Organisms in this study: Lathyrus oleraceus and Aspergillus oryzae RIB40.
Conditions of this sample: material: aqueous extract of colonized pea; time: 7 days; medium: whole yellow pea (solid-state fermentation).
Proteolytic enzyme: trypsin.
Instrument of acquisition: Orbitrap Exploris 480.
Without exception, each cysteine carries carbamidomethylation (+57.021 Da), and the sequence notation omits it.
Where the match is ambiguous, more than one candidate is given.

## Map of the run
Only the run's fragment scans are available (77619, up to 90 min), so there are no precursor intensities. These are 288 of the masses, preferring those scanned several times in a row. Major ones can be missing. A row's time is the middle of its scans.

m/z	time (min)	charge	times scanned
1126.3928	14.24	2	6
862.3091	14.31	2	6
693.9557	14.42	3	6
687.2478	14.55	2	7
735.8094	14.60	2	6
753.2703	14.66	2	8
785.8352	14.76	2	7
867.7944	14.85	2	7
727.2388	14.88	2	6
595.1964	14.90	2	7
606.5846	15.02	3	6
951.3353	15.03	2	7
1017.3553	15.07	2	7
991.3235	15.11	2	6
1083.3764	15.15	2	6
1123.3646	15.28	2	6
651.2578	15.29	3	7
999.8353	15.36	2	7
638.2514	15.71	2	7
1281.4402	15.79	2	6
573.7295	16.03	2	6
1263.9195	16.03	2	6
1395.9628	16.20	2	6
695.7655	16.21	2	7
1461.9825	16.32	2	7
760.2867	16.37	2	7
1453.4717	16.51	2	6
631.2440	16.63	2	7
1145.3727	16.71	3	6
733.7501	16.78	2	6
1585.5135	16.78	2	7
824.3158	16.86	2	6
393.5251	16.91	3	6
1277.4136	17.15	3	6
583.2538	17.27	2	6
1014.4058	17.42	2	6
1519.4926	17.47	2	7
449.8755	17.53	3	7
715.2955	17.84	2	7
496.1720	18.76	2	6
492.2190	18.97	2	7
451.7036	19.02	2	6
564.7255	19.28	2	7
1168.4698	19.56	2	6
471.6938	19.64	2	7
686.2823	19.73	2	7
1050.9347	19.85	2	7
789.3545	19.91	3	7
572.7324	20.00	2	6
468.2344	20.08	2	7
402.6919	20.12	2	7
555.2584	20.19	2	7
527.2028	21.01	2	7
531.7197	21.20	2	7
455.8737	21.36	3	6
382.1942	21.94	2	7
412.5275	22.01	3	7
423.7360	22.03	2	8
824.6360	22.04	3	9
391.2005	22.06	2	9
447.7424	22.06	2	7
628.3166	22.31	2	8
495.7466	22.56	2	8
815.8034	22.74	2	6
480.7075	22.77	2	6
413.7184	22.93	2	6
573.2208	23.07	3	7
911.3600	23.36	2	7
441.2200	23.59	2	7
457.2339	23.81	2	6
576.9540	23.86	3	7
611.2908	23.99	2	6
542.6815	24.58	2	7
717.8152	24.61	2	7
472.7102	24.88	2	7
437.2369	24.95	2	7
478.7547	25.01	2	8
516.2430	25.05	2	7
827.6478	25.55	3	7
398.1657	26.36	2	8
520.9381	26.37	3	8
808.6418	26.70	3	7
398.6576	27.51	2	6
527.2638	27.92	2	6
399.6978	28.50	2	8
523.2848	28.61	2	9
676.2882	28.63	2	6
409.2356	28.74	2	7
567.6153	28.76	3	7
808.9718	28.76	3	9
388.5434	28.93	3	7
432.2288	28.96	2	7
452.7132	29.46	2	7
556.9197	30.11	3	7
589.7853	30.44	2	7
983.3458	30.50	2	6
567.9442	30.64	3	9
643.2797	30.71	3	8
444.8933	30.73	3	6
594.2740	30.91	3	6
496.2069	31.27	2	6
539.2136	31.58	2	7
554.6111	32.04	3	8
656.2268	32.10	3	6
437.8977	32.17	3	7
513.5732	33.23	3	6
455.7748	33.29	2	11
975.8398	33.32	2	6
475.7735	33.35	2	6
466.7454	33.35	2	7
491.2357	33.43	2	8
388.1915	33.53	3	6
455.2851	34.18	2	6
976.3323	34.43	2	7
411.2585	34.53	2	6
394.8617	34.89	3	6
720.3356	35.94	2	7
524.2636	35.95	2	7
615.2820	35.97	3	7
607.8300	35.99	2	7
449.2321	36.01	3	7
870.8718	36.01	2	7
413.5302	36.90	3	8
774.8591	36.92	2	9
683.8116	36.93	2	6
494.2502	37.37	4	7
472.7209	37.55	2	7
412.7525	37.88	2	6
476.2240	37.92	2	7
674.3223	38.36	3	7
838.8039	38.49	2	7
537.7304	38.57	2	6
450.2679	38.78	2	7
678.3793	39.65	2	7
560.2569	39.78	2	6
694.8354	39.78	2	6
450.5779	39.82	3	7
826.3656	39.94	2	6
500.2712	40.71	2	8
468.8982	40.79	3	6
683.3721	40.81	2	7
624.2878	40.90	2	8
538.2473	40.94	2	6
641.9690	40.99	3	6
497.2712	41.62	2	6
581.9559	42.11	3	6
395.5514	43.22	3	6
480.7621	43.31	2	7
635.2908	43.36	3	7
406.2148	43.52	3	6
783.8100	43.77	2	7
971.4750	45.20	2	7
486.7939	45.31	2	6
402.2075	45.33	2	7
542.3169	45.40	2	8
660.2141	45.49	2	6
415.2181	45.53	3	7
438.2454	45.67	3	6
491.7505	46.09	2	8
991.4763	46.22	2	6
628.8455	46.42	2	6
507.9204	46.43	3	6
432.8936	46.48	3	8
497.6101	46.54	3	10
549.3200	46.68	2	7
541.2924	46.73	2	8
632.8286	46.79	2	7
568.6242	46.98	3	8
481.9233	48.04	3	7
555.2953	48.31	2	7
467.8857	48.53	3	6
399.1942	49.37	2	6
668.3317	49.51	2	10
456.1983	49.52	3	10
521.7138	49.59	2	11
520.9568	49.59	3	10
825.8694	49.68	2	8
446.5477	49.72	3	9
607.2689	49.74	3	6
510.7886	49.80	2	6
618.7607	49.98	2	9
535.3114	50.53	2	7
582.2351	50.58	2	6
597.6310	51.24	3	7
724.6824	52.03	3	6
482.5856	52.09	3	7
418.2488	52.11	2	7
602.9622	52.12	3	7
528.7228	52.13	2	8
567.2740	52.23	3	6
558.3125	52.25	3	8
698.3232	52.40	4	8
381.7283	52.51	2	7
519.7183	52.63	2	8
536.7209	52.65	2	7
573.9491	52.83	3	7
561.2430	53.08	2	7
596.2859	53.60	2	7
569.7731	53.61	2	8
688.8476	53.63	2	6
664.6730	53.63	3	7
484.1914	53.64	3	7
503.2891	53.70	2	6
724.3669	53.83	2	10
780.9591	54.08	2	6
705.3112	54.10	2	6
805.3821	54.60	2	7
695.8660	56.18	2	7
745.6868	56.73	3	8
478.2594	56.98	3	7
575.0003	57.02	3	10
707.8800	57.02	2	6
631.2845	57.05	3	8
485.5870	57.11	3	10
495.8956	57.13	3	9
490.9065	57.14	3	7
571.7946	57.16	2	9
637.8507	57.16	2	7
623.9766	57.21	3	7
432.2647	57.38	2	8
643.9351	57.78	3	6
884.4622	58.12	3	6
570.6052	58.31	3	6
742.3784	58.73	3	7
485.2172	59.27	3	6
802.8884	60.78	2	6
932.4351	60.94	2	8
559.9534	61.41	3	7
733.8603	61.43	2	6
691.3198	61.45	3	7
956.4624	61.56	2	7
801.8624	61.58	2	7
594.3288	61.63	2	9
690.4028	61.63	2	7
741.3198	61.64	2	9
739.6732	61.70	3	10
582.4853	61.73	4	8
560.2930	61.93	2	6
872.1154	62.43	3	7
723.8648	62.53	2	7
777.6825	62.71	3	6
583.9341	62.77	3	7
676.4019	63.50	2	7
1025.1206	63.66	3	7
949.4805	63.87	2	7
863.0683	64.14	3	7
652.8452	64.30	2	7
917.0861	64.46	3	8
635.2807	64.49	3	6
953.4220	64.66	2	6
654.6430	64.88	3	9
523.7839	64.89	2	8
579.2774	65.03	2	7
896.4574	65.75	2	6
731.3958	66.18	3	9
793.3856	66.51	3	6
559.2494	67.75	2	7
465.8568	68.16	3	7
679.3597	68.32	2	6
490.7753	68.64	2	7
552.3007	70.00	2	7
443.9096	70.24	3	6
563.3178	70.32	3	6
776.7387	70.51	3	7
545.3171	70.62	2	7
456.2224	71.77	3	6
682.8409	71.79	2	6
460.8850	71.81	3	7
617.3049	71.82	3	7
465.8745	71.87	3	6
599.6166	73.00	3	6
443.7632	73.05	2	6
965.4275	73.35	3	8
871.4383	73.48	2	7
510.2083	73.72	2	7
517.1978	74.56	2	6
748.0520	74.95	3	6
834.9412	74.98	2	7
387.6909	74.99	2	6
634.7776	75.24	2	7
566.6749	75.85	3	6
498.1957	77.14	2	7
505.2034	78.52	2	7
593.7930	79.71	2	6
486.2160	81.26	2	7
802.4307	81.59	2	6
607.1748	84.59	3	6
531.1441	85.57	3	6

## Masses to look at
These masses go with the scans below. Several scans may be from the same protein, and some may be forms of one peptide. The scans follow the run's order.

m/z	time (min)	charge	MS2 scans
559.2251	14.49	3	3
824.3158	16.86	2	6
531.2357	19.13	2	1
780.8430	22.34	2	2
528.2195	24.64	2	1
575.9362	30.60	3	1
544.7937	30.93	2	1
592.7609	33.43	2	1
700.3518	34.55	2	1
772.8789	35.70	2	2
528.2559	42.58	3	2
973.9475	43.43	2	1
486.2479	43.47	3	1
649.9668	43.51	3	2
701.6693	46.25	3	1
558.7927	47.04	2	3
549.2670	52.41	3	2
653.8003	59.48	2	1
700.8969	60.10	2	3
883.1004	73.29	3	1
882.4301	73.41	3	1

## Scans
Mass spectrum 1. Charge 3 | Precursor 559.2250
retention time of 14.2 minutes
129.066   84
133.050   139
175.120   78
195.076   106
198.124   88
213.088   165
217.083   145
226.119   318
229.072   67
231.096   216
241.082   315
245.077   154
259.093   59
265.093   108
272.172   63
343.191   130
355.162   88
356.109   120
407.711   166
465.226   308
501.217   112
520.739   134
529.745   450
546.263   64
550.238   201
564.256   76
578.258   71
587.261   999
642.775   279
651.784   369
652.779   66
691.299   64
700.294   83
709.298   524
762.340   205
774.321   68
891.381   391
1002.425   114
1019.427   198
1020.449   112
Fragment assignments: 175.120: y1+ | 272.172: y2+ | 343.191: y5++ | 407.711: y6++ | 465.226: y7++ | 529.745: y8++ | 587.261: y9++ | 651.784: y10++ | 709.298: y11++ | 259.093: b2+ | 520.739: y8-H2O++ | 578.258: y9-H2O++ | 642.775: y10-H2O++ | 700.294: y11-H2O++ | 241.082: b2-H2O+ | 356.109: b3-H2O+ | 231.096: a2+ | 198.124: QP-CO internal | 217.083: ED-CO internal | 226.119: QP internal | 245.077: ED internal
First choice: EEDEDEDEERQPR - secure, 99%

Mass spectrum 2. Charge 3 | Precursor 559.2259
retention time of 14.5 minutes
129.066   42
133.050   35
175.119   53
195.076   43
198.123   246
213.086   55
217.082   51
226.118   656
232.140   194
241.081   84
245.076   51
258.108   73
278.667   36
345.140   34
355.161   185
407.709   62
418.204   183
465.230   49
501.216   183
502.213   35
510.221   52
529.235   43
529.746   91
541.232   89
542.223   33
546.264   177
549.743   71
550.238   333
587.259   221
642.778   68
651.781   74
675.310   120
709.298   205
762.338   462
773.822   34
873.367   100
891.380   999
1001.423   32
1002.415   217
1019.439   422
The same precursor as scan 1 and at about the same time. Recurring here: that scan's y1+, y6++, y7++, y8++, y9++, y10++ and y11++.
Fragment assignments: 175.119: y1+ | 278.667: y4++ | 407.709: y6++ | 465.230: y7++ | 529.746: y8++ | 587.259: y9++ | 651.781: y10++ | 709.298: y11++ | 773.822: y12++ | 642.778: y10-H2O++ | 241.081: b2-H2O+
First choice: EEDEDEDEERQPR - secure, 99%

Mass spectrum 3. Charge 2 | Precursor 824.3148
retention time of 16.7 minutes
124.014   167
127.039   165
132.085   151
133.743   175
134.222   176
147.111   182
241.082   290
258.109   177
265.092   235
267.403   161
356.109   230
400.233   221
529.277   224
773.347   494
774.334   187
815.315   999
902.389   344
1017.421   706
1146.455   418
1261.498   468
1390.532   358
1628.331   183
Fragment assignments: 400.233: y3+ | 529.277: y4+ | 773.347: y6+ | 902.389: y7+ | 1017.421: y8+ | 1146.455: y9+ | 1261.498: y10+ | 1390.532: y11+ | 258.109: b2+ | 241.082: b2-NH3+ | 815.315: parent-H2O++
First choice: QEEDEDEDEERQP - secure, 99%

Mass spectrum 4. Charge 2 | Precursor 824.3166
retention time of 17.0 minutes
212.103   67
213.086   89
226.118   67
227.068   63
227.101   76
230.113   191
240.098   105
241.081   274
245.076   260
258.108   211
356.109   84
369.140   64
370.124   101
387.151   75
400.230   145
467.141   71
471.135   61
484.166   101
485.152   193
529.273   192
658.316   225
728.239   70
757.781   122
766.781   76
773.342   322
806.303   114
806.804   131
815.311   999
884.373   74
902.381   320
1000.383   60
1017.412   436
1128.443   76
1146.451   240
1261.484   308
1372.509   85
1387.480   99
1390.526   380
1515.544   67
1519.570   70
The same precursor as scan 3 and at about the same time. Recurring here: that scan's y3+, y4+, y6+, y7+, y8+, y9+, y10+ and y11+.
Fragment assignments: 400.230: y3+ | 529.273: y4+ | 658.316: y5+ | 773.342: y6+ | 902.381: y7+ | 1017.412: y8+ | 1146.451: y9+ | 1261.484: y10+ | 1390.526: y11+ | 1519.570: y12+ | 258.108: b2+ | 387.151: b3+ | 766.781: b12++ | 226.118: y2-H2O+ | 227.101: y2-NH3+ | 884.373: y7-H2O+ | 1000.383: y8-NH3+ | 1128.443: y9-H2O+ | 1372.509: y11-H2O+ | 240.098: b2-H2O+ | 241.081: b2-NH3+ | 369.140: b3-H2O+ | 370.124: b3-NH3+ | 484.166: b4-H2O+ | 485.152: b4-NH3+ | 728.239: b6-H2O+ | 1387.480: b11-NH3+ | 1515.544: b12-NH3+ | 757.781: b12-H2O++ | 230.113: a2+ | 815.311: parent-H2O++ | 227.068: ED-H2O internal | 245.076: ED internal
First choice: QEEDEDEDEERQP - secure, 99%

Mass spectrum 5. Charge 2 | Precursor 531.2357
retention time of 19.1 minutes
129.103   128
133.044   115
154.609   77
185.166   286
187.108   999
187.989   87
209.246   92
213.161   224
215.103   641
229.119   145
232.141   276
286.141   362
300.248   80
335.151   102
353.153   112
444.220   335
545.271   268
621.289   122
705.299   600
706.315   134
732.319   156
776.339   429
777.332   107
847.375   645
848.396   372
Fragment assignments: 232.141: y2+ | 444.220: y4+ | 545.271: y5+ | 705.299: y6+ | 353.153: y6++ | 776.339: y7+ | 847.375: y8+ | 215.103: b2+ | 286.141: b3+ | 187.108: a2+ | 133.044: imm. C(cam)
First choice: DVAACTPDGR - secure, 99%

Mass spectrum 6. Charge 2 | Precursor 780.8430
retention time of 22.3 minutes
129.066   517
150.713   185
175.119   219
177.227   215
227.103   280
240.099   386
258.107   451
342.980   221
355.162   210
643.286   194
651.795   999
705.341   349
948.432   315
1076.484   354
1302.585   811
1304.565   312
Fragment assignments: 175.119: y1+ | 705.341: y5+ | 948.432: y7+ | 1076.484: y8+ | 1302.585: y10+ | 651.795: y10++ | 258.107: b2+ | 355.162: b3+ | 643.286: y10-NH3++ | 240.099: b2-H2O+ | 227.103: PE internal
First choice: EQPEQNECQLER selected as M+1 - secure, 99%

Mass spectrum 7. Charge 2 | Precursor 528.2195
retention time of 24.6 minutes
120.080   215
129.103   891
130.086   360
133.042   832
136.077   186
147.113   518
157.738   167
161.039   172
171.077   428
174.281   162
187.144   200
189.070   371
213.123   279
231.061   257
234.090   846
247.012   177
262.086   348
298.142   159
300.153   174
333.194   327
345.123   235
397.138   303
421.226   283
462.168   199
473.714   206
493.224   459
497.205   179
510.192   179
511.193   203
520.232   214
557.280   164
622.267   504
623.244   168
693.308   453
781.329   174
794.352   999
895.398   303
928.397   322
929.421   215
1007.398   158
Fragment assignments: 147.113: y1+ | 333.194: y2+ | 493.224: y3+ | 622.267: y4+ | 693.308: y5+ | 794.352: y6+ | 895.398: y7+ | 262.086: b2+ | 129.103: y1-H2O+ | 130.086: y1-NH3+ | 345.123: b3-H2O+ | 133.042: a1+ | 234.090: a2+ | 462.168: TAEC internal
First choice: CTTAECWK - secure, 99%

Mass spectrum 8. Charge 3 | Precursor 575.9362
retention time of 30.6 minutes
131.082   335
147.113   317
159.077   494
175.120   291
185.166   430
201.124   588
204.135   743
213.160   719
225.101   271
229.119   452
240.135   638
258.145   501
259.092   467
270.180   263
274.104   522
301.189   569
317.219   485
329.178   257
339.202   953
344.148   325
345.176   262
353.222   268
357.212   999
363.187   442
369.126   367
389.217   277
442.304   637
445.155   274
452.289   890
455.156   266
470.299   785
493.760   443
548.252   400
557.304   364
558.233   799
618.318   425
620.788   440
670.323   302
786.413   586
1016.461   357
Fragment assignments: 175.120: y1+ | 389.217: y3+ | 618.318: y5+ | 345.176: y6++ | 786.413: y7+ | 1016.461: y9+ | 620.788: y11++ | 670.323: y12++ | 159.077: b2+ | 274.104: b3+ | 131.082: a2+ | 455.156: SHDD internal
First choice: TGDLVSHDDPATQVDR - secure, 99%

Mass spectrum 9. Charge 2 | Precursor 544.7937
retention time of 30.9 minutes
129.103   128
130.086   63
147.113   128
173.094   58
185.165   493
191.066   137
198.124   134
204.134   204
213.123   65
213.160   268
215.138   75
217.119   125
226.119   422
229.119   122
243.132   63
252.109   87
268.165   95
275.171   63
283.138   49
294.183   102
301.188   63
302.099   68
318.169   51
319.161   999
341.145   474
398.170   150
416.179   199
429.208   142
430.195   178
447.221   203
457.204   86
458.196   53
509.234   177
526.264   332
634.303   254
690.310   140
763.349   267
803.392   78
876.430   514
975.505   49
Fragment assignments: 147.113: y1+ | 275.171: y2+ | 634.303: y5+ | 763.349: y6+ | 876.430: y7+ | 975.505: y8+ | 213.160: b2+ | 129.103: y1-H2O+ | 130.086: y1-NH3+ | 185.165: a2+
First choice: LVIETEEQK - secure, 98%

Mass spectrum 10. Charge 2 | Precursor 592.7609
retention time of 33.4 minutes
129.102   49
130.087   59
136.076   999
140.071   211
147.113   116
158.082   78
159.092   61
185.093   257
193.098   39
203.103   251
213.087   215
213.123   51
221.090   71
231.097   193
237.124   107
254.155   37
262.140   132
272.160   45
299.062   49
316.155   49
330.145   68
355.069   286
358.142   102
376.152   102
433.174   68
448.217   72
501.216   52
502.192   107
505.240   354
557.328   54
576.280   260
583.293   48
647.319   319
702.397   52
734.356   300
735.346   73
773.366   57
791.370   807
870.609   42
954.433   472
Fragment assignments: 147.113: y1+ | 262.140: y2+ | 448.217: y3+ | 505.240: y4+ | 576.280: y5+ | 647.319: y6+ | 734.356: y7+ | 791.370: y8+ | 954.433: y9+ | 231.097: b2+ | 129.102: y1-H2O+ | 130.087: y1-NH3+ | 773.366: y8-H2O+ | 213.087: b2-H2O+ | 376.152: b3-H2O+ | 433.174: b4-H2O+ | 203.103: a2+ | 136.076: imm. Y | 159.092: imm. W
First choice: ETYGSAAGWDK - secure, 99%

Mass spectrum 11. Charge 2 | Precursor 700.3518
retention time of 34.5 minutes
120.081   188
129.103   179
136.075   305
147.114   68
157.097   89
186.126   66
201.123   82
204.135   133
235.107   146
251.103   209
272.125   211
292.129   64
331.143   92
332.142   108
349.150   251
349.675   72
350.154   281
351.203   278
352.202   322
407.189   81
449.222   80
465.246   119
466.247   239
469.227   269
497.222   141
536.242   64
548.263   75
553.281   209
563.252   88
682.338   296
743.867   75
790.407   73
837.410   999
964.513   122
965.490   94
Fragment assignments: none made
First choice: no confident match

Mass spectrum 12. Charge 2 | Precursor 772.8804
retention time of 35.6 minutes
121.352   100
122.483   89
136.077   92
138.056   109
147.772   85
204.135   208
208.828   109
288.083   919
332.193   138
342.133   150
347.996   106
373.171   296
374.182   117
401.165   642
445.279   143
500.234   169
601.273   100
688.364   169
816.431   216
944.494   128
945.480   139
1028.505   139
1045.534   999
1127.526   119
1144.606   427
Fragment assignments: 204.135: y2+ | 332.193: y3+ | 445.279: y4+ | 688.364: y6+ | 816.431: y7+ | 944.494: y8+ | 1045.534: y9+ | 1144.606: y10+ | 288.083: b3+ | 401.165: b4+ | 500.234: b5+ | 601.273: b6+ | 1028.505: y9-NH3+ | 373.171: a4+
First choice: DGDLVTQQNELQGK - secure, 99%

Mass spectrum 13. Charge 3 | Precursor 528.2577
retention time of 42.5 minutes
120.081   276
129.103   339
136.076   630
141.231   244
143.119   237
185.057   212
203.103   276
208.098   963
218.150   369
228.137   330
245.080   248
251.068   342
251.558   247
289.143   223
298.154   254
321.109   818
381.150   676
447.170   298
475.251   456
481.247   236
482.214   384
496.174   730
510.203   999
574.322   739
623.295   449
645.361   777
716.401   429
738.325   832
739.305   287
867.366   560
Fragment assignments: 218.150: y2+ | 475.251: y4+ | 574.322: y5+ | 645.361: y6+ | 716.401: y7+ | 510.203: b4+ | 623.295: b5+ | 738.325: b6+ | 867.366: b7+ | 129.103: y1-H2O+ | 482.214: a4+ | 228.137: VQ internal
First choice: HEGWIDEAAVQEAK - probable, 90%

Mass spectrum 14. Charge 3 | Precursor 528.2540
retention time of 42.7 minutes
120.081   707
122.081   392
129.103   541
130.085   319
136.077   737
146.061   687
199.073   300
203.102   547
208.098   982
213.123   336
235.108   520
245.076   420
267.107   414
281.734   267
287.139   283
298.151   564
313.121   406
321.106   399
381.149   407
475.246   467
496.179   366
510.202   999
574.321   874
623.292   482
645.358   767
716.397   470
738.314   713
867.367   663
The same precursor as scan 13 and at about the same time. Recurring here: that scan's b4+, b5+, b6+, b7+, y4+, y5+, y6+ and y7+.
Fragment assignments: 475.246: y4+ | 574.321: y5+ | 645.358: y6+ | 716.397: y7+ | 267.107: b2+ | 510.202: b4+ | 623.292: b5+ | 738.314: b6+ | 867.367: b7+ | 129.103: y1-H2O+ | 130.085: y1-NH3+ | 245.076: DE internal
First choice: HEGWIDEAAVQEAK - secure, 99%

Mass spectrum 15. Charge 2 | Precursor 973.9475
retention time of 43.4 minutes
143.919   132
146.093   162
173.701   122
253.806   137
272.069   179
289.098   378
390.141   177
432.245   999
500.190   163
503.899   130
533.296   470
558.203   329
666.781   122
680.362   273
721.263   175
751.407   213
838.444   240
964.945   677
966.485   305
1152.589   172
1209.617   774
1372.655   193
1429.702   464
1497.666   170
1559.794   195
Fragment assignments: 432.245: y4+ | 533.296: y5+ | 680.362: y6+ | 751.407: y7+ | 838.444: y8+ | 966.485: y9+ | 1152.589: y11+ | 1209.617: y12+ | 1372.655: y13+ | 1429.702: y14+ | 289.098: b2+ | 390.141: b3+ | 272.069: b2-NH3+ | 500.190: b4-H2O+ | 558.203: b5-NH3+ | 721.263: b6-NH3+ | 1497.666: b14-H2O+ | 964.945: parent-H2O++
First choice: QCTQGYGSVQSAFTPSTK - secure, 99%

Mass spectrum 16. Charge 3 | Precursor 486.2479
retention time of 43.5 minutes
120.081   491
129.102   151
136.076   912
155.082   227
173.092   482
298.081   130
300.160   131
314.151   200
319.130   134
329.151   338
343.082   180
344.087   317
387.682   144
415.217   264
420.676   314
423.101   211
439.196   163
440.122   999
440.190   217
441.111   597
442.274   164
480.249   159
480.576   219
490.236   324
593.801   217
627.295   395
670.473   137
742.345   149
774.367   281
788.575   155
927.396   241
Fragment assignments: 490.236: y4+ | 627.295: y5+ | 314.151: y5++ | 774.367: y6+ | 387.682: y6++ | 593.801: y10++ | 439.196: b5-H2O+ | 480.249: parent-H2O+++ | 480.576: parent-NH3+++ | 120.081: imm. F
First choice: QAAADILFHNSNR - probable, 90%

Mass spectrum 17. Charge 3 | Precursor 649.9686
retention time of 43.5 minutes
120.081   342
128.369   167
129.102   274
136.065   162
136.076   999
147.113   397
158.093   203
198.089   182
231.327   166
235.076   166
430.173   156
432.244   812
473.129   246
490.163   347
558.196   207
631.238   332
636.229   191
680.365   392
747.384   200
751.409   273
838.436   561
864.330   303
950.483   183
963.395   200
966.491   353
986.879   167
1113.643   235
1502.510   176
Fragment assignments: 147.113: y1+ | 432.244: y4+ | 680.365: y6+ | 751.409: y7+ | 838.436: y8+ | 966.491: y9+ | 129.102: y1-H2O+ | 558.196: b5-NH3+ | 864.330: b8-H2O+ | 963.395: b9-H2O+ | 120.081: imm. F | 136.076: imm. Y
First choice: QCTQGYGSVQSAFTPSTK selected as M+1 - probable, 90%

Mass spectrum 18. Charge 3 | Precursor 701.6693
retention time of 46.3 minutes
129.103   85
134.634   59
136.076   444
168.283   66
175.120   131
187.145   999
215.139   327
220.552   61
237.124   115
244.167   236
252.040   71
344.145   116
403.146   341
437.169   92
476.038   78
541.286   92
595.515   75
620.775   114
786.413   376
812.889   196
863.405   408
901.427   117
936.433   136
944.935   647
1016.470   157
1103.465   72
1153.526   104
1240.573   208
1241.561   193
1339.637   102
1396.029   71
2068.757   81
Relative to scan 8, this peptide measures about 377.20 Da heavier. Recurring here: that scan's y1+, y7+, y9+ and y11++.
Fragment assignments: 175.120: y1+ | 786.413: y7+ | 901.427: y8+ | 1016.470: y9+ | 1153.526: y10+ | 1240.573: y11+ | 620.775: y11++ | 1339.637: y12+ | 812.889: y15++ | 863.405: y16++ | 944.935: y17++ | 215.139: b2+ | 936.433: y17-NH3++ | 187.145: a2+ | 437.169: YTGD internal | 136.076: imm. Y
First choice: TLYTGDLVSHDDPATQVDR - secure, 99%

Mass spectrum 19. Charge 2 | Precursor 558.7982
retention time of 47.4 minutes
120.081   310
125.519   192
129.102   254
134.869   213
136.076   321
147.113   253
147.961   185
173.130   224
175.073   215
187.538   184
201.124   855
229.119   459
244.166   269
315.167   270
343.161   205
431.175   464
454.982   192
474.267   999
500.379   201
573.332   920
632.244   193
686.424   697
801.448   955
Fragment assignments: 474.267: y4+ | 573.332: y5+ | 686.424: y6+ | 801.448: y7+ | 431.175: b4+ | 175.073: a2+ | 173.130: SL-CO internal | 201.124: SL internal | 229.119: LD internal
First choice: DSLDIVPTTR - probable, 90%

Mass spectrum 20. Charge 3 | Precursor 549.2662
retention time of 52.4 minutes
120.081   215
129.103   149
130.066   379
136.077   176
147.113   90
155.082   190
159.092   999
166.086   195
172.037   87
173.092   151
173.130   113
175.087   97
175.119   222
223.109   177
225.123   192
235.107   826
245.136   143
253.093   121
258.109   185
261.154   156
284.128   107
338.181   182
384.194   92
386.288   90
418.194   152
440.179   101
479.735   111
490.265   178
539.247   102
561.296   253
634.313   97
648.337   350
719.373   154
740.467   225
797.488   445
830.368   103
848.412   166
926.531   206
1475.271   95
Fragment assignments: none made
First choice: no confident match

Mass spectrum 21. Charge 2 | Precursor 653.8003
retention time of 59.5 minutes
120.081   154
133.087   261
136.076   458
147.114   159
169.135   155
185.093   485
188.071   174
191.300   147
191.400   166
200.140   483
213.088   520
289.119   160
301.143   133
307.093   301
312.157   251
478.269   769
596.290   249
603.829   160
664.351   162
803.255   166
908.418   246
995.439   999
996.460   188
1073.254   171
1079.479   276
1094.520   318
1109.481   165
Fragment assignments: 147.114: y1+ | 478.269: y4+ | 664.351: y5+ | 908.418: y7+ | 995.439: y8+ | 1094.520: y9+ | 596.290: y10++ | 213.088: b2+ | 312.157: b3+ | 185.093: a2+ | 120.081: imm. F
First choice: DPVSDEWPSFK - secure, 99%

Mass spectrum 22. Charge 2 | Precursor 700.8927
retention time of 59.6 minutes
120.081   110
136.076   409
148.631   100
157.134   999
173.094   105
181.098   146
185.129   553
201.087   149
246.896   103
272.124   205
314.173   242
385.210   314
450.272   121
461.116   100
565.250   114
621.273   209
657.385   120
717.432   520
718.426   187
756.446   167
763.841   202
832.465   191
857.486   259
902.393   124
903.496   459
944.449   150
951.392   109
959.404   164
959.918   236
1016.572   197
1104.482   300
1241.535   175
Fragment assignments: 450.272: y4+ | 717.432: y7+ | 832.465: y8+ | 903.496: y9+ | 1016.572: y10+ | 185.129: b2+ | 314.173: b3+ | 385.210: b4+ | 157.134: a2+ | 173.094: AE-CO internal | 201.087: AE internal | 272.124: AEA internal | 120.081: imm. F
First choice: IAEAIADPAVVGFK - secure, 99%

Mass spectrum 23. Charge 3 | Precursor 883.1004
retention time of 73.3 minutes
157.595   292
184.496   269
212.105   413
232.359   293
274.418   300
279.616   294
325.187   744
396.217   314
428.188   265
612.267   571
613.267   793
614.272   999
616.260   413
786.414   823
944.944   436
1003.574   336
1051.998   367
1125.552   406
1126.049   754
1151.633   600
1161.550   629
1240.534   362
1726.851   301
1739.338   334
Fragment assignments: 786.414: y7+ | 1240.534: y11+ | 944.944: y17++ | 1051.998: y19++ | 1125.552: y20++ | 212.105: b2+ | 325.187: b3+ | 396.217: b4+ | 612.267: y11-NH3++ | 1726.851: b16-H2O+ | 1126.049: y20++ 13C
First choice: NPLAFTLYTGDLVSHDDPATQVDR selected as M+2 - probable, 90%

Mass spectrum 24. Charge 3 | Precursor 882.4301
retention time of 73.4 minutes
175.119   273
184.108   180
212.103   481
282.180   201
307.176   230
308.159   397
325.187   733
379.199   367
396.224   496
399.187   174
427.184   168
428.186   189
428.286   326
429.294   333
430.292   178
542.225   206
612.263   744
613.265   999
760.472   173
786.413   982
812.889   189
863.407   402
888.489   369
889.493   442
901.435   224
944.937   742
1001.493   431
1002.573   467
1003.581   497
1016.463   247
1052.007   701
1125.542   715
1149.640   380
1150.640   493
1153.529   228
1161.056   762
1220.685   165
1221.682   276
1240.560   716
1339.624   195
Compared with scan 18, the neutral mass is about 542.28 Da heavier. The peaks in common include scan 18's y8+, y9+, y10+, y11+, y12+, y15++, y16++ and y17++.
Fragment assignments: 175.119: y1+ | 786.413: y7+ | 901.435: y8+ | 1016.463: y9+ | 1153.529: y10+ | 1240.560: y11+ | 1339.624: y12+ | 812.889: y15++ | 863.407: y16++ | 944.937: y17++ | 1052.007: y19++ | 1125.542: y20++ | 1161.056: y21++ | 212.103: b2+ | 325.187: b3+ | 396.224: b4+ | 612.263: y11-NH3++ | 307.176: b3-H2O+ | 308.159: b3-NH3+ | 379.199: b4-NH3+ | 184.108: a2+ | 282.180: PLA internal
First choice: NPLAFTLYTGDLVSHDDPATQVDR - secure, 99%

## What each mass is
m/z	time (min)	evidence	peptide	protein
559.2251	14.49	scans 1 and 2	EEDEDEDEERQPR	LEGA2
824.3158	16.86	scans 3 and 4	QEEDEDEDEERQP	LEGA2
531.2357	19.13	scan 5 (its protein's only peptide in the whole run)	DVAACTPDGR	Peroxidase (Q2UGZ1) (rests on one peptide)
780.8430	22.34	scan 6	EQPEQNECQLER selected as M+1	LEGA2
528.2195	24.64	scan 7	CTTAECWK	Sphingomyelin phosphodiesterase (Q2U7L7)
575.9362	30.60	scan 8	TGDLVSHDDPATQVDR	Sphingomyelin phosphodiesterase (Q2U7L7)
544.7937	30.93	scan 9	LVIETEEQK	DNA, SC003 (Q2ULS5)
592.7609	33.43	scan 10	ETYGSAAGWDK	Sphingomyelin phosphodiesterase (Q2U7L7)
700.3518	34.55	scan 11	no label	-
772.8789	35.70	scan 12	DGDLVTQQNELQGK	Sphingomyelin phosphodiesterase (Q2U7L7)
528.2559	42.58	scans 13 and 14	HEGWIDEAAVQEAK	Sphingomyelin phosphodiesterase (Q2U7L7)
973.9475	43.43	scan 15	QCTQGYGSVQSAFTPSTK	Sphingomyelin phosphodiesterase (Q2U7L7)
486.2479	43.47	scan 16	QAAADILFHNSNR	Glutamine synthetase (Q2U4S9)
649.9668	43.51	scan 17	QCTQGYGSVQSAFTPSTK selected as M+1	Sphingomyelin phosphodiesterase (Q2U7L7)
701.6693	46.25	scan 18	TLYTGDLVSHDDPATQVDR	Sphingomyelin phosphodiesterase (Q2U7L7)
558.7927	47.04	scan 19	DSLDIVPTTR	Glutamine synthetase (Q2U4S9)
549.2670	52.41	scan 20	no label	-
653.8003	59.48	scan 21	DPVSDEWPSFK	DNA, SC003 (Q2ULS5)
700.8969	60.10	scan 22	IAEAIADPAVVGFK	Glutamine synthetase (Q2U4S9)
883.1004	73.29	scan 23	NPLAFTLYTGDLVSHDDPATQVDR selected as M+2	Sphingomyelin phosphodiesterase (Q2U7L7)
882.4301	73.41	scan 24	NPLAFTLYTGDLVSHDDPATQVDR	Sphingomyelin phosphodiesterase (Q2U7L7)

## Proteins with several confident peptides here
- Scans 1, 2, 3, 4 and 6: 3 peptides of Legumin A2 (LEGA2, P15838, Pisum sativum). These scans cover residues 25-36 and 272-285 of its 520 residues.
- Scans 7, 8, 10, 12, 13, 14, 15, 17, 18, 23 and 24: 8 peptides of Sphingomyelin phosphodiesterase (AO090701000789, Q2U7L7). These scans cover residues 310-333, 396-409, 597-607, 626-639, 647-654 and 670-687 of its 687 residues.
- Scans 9 and 21: 2 peptides of DNA, SC003 (AO090003000287, Q2ULS5). These scans cover residues 234-244 and 292-300 of its 406 residues.
- Scans 16, 19 and 22: 3 peptides of Glutamine synthetase (AO090020000217, Q2U4S9). These scans cover residues 177-190, 340-349 and 394-406 of its 863 residues.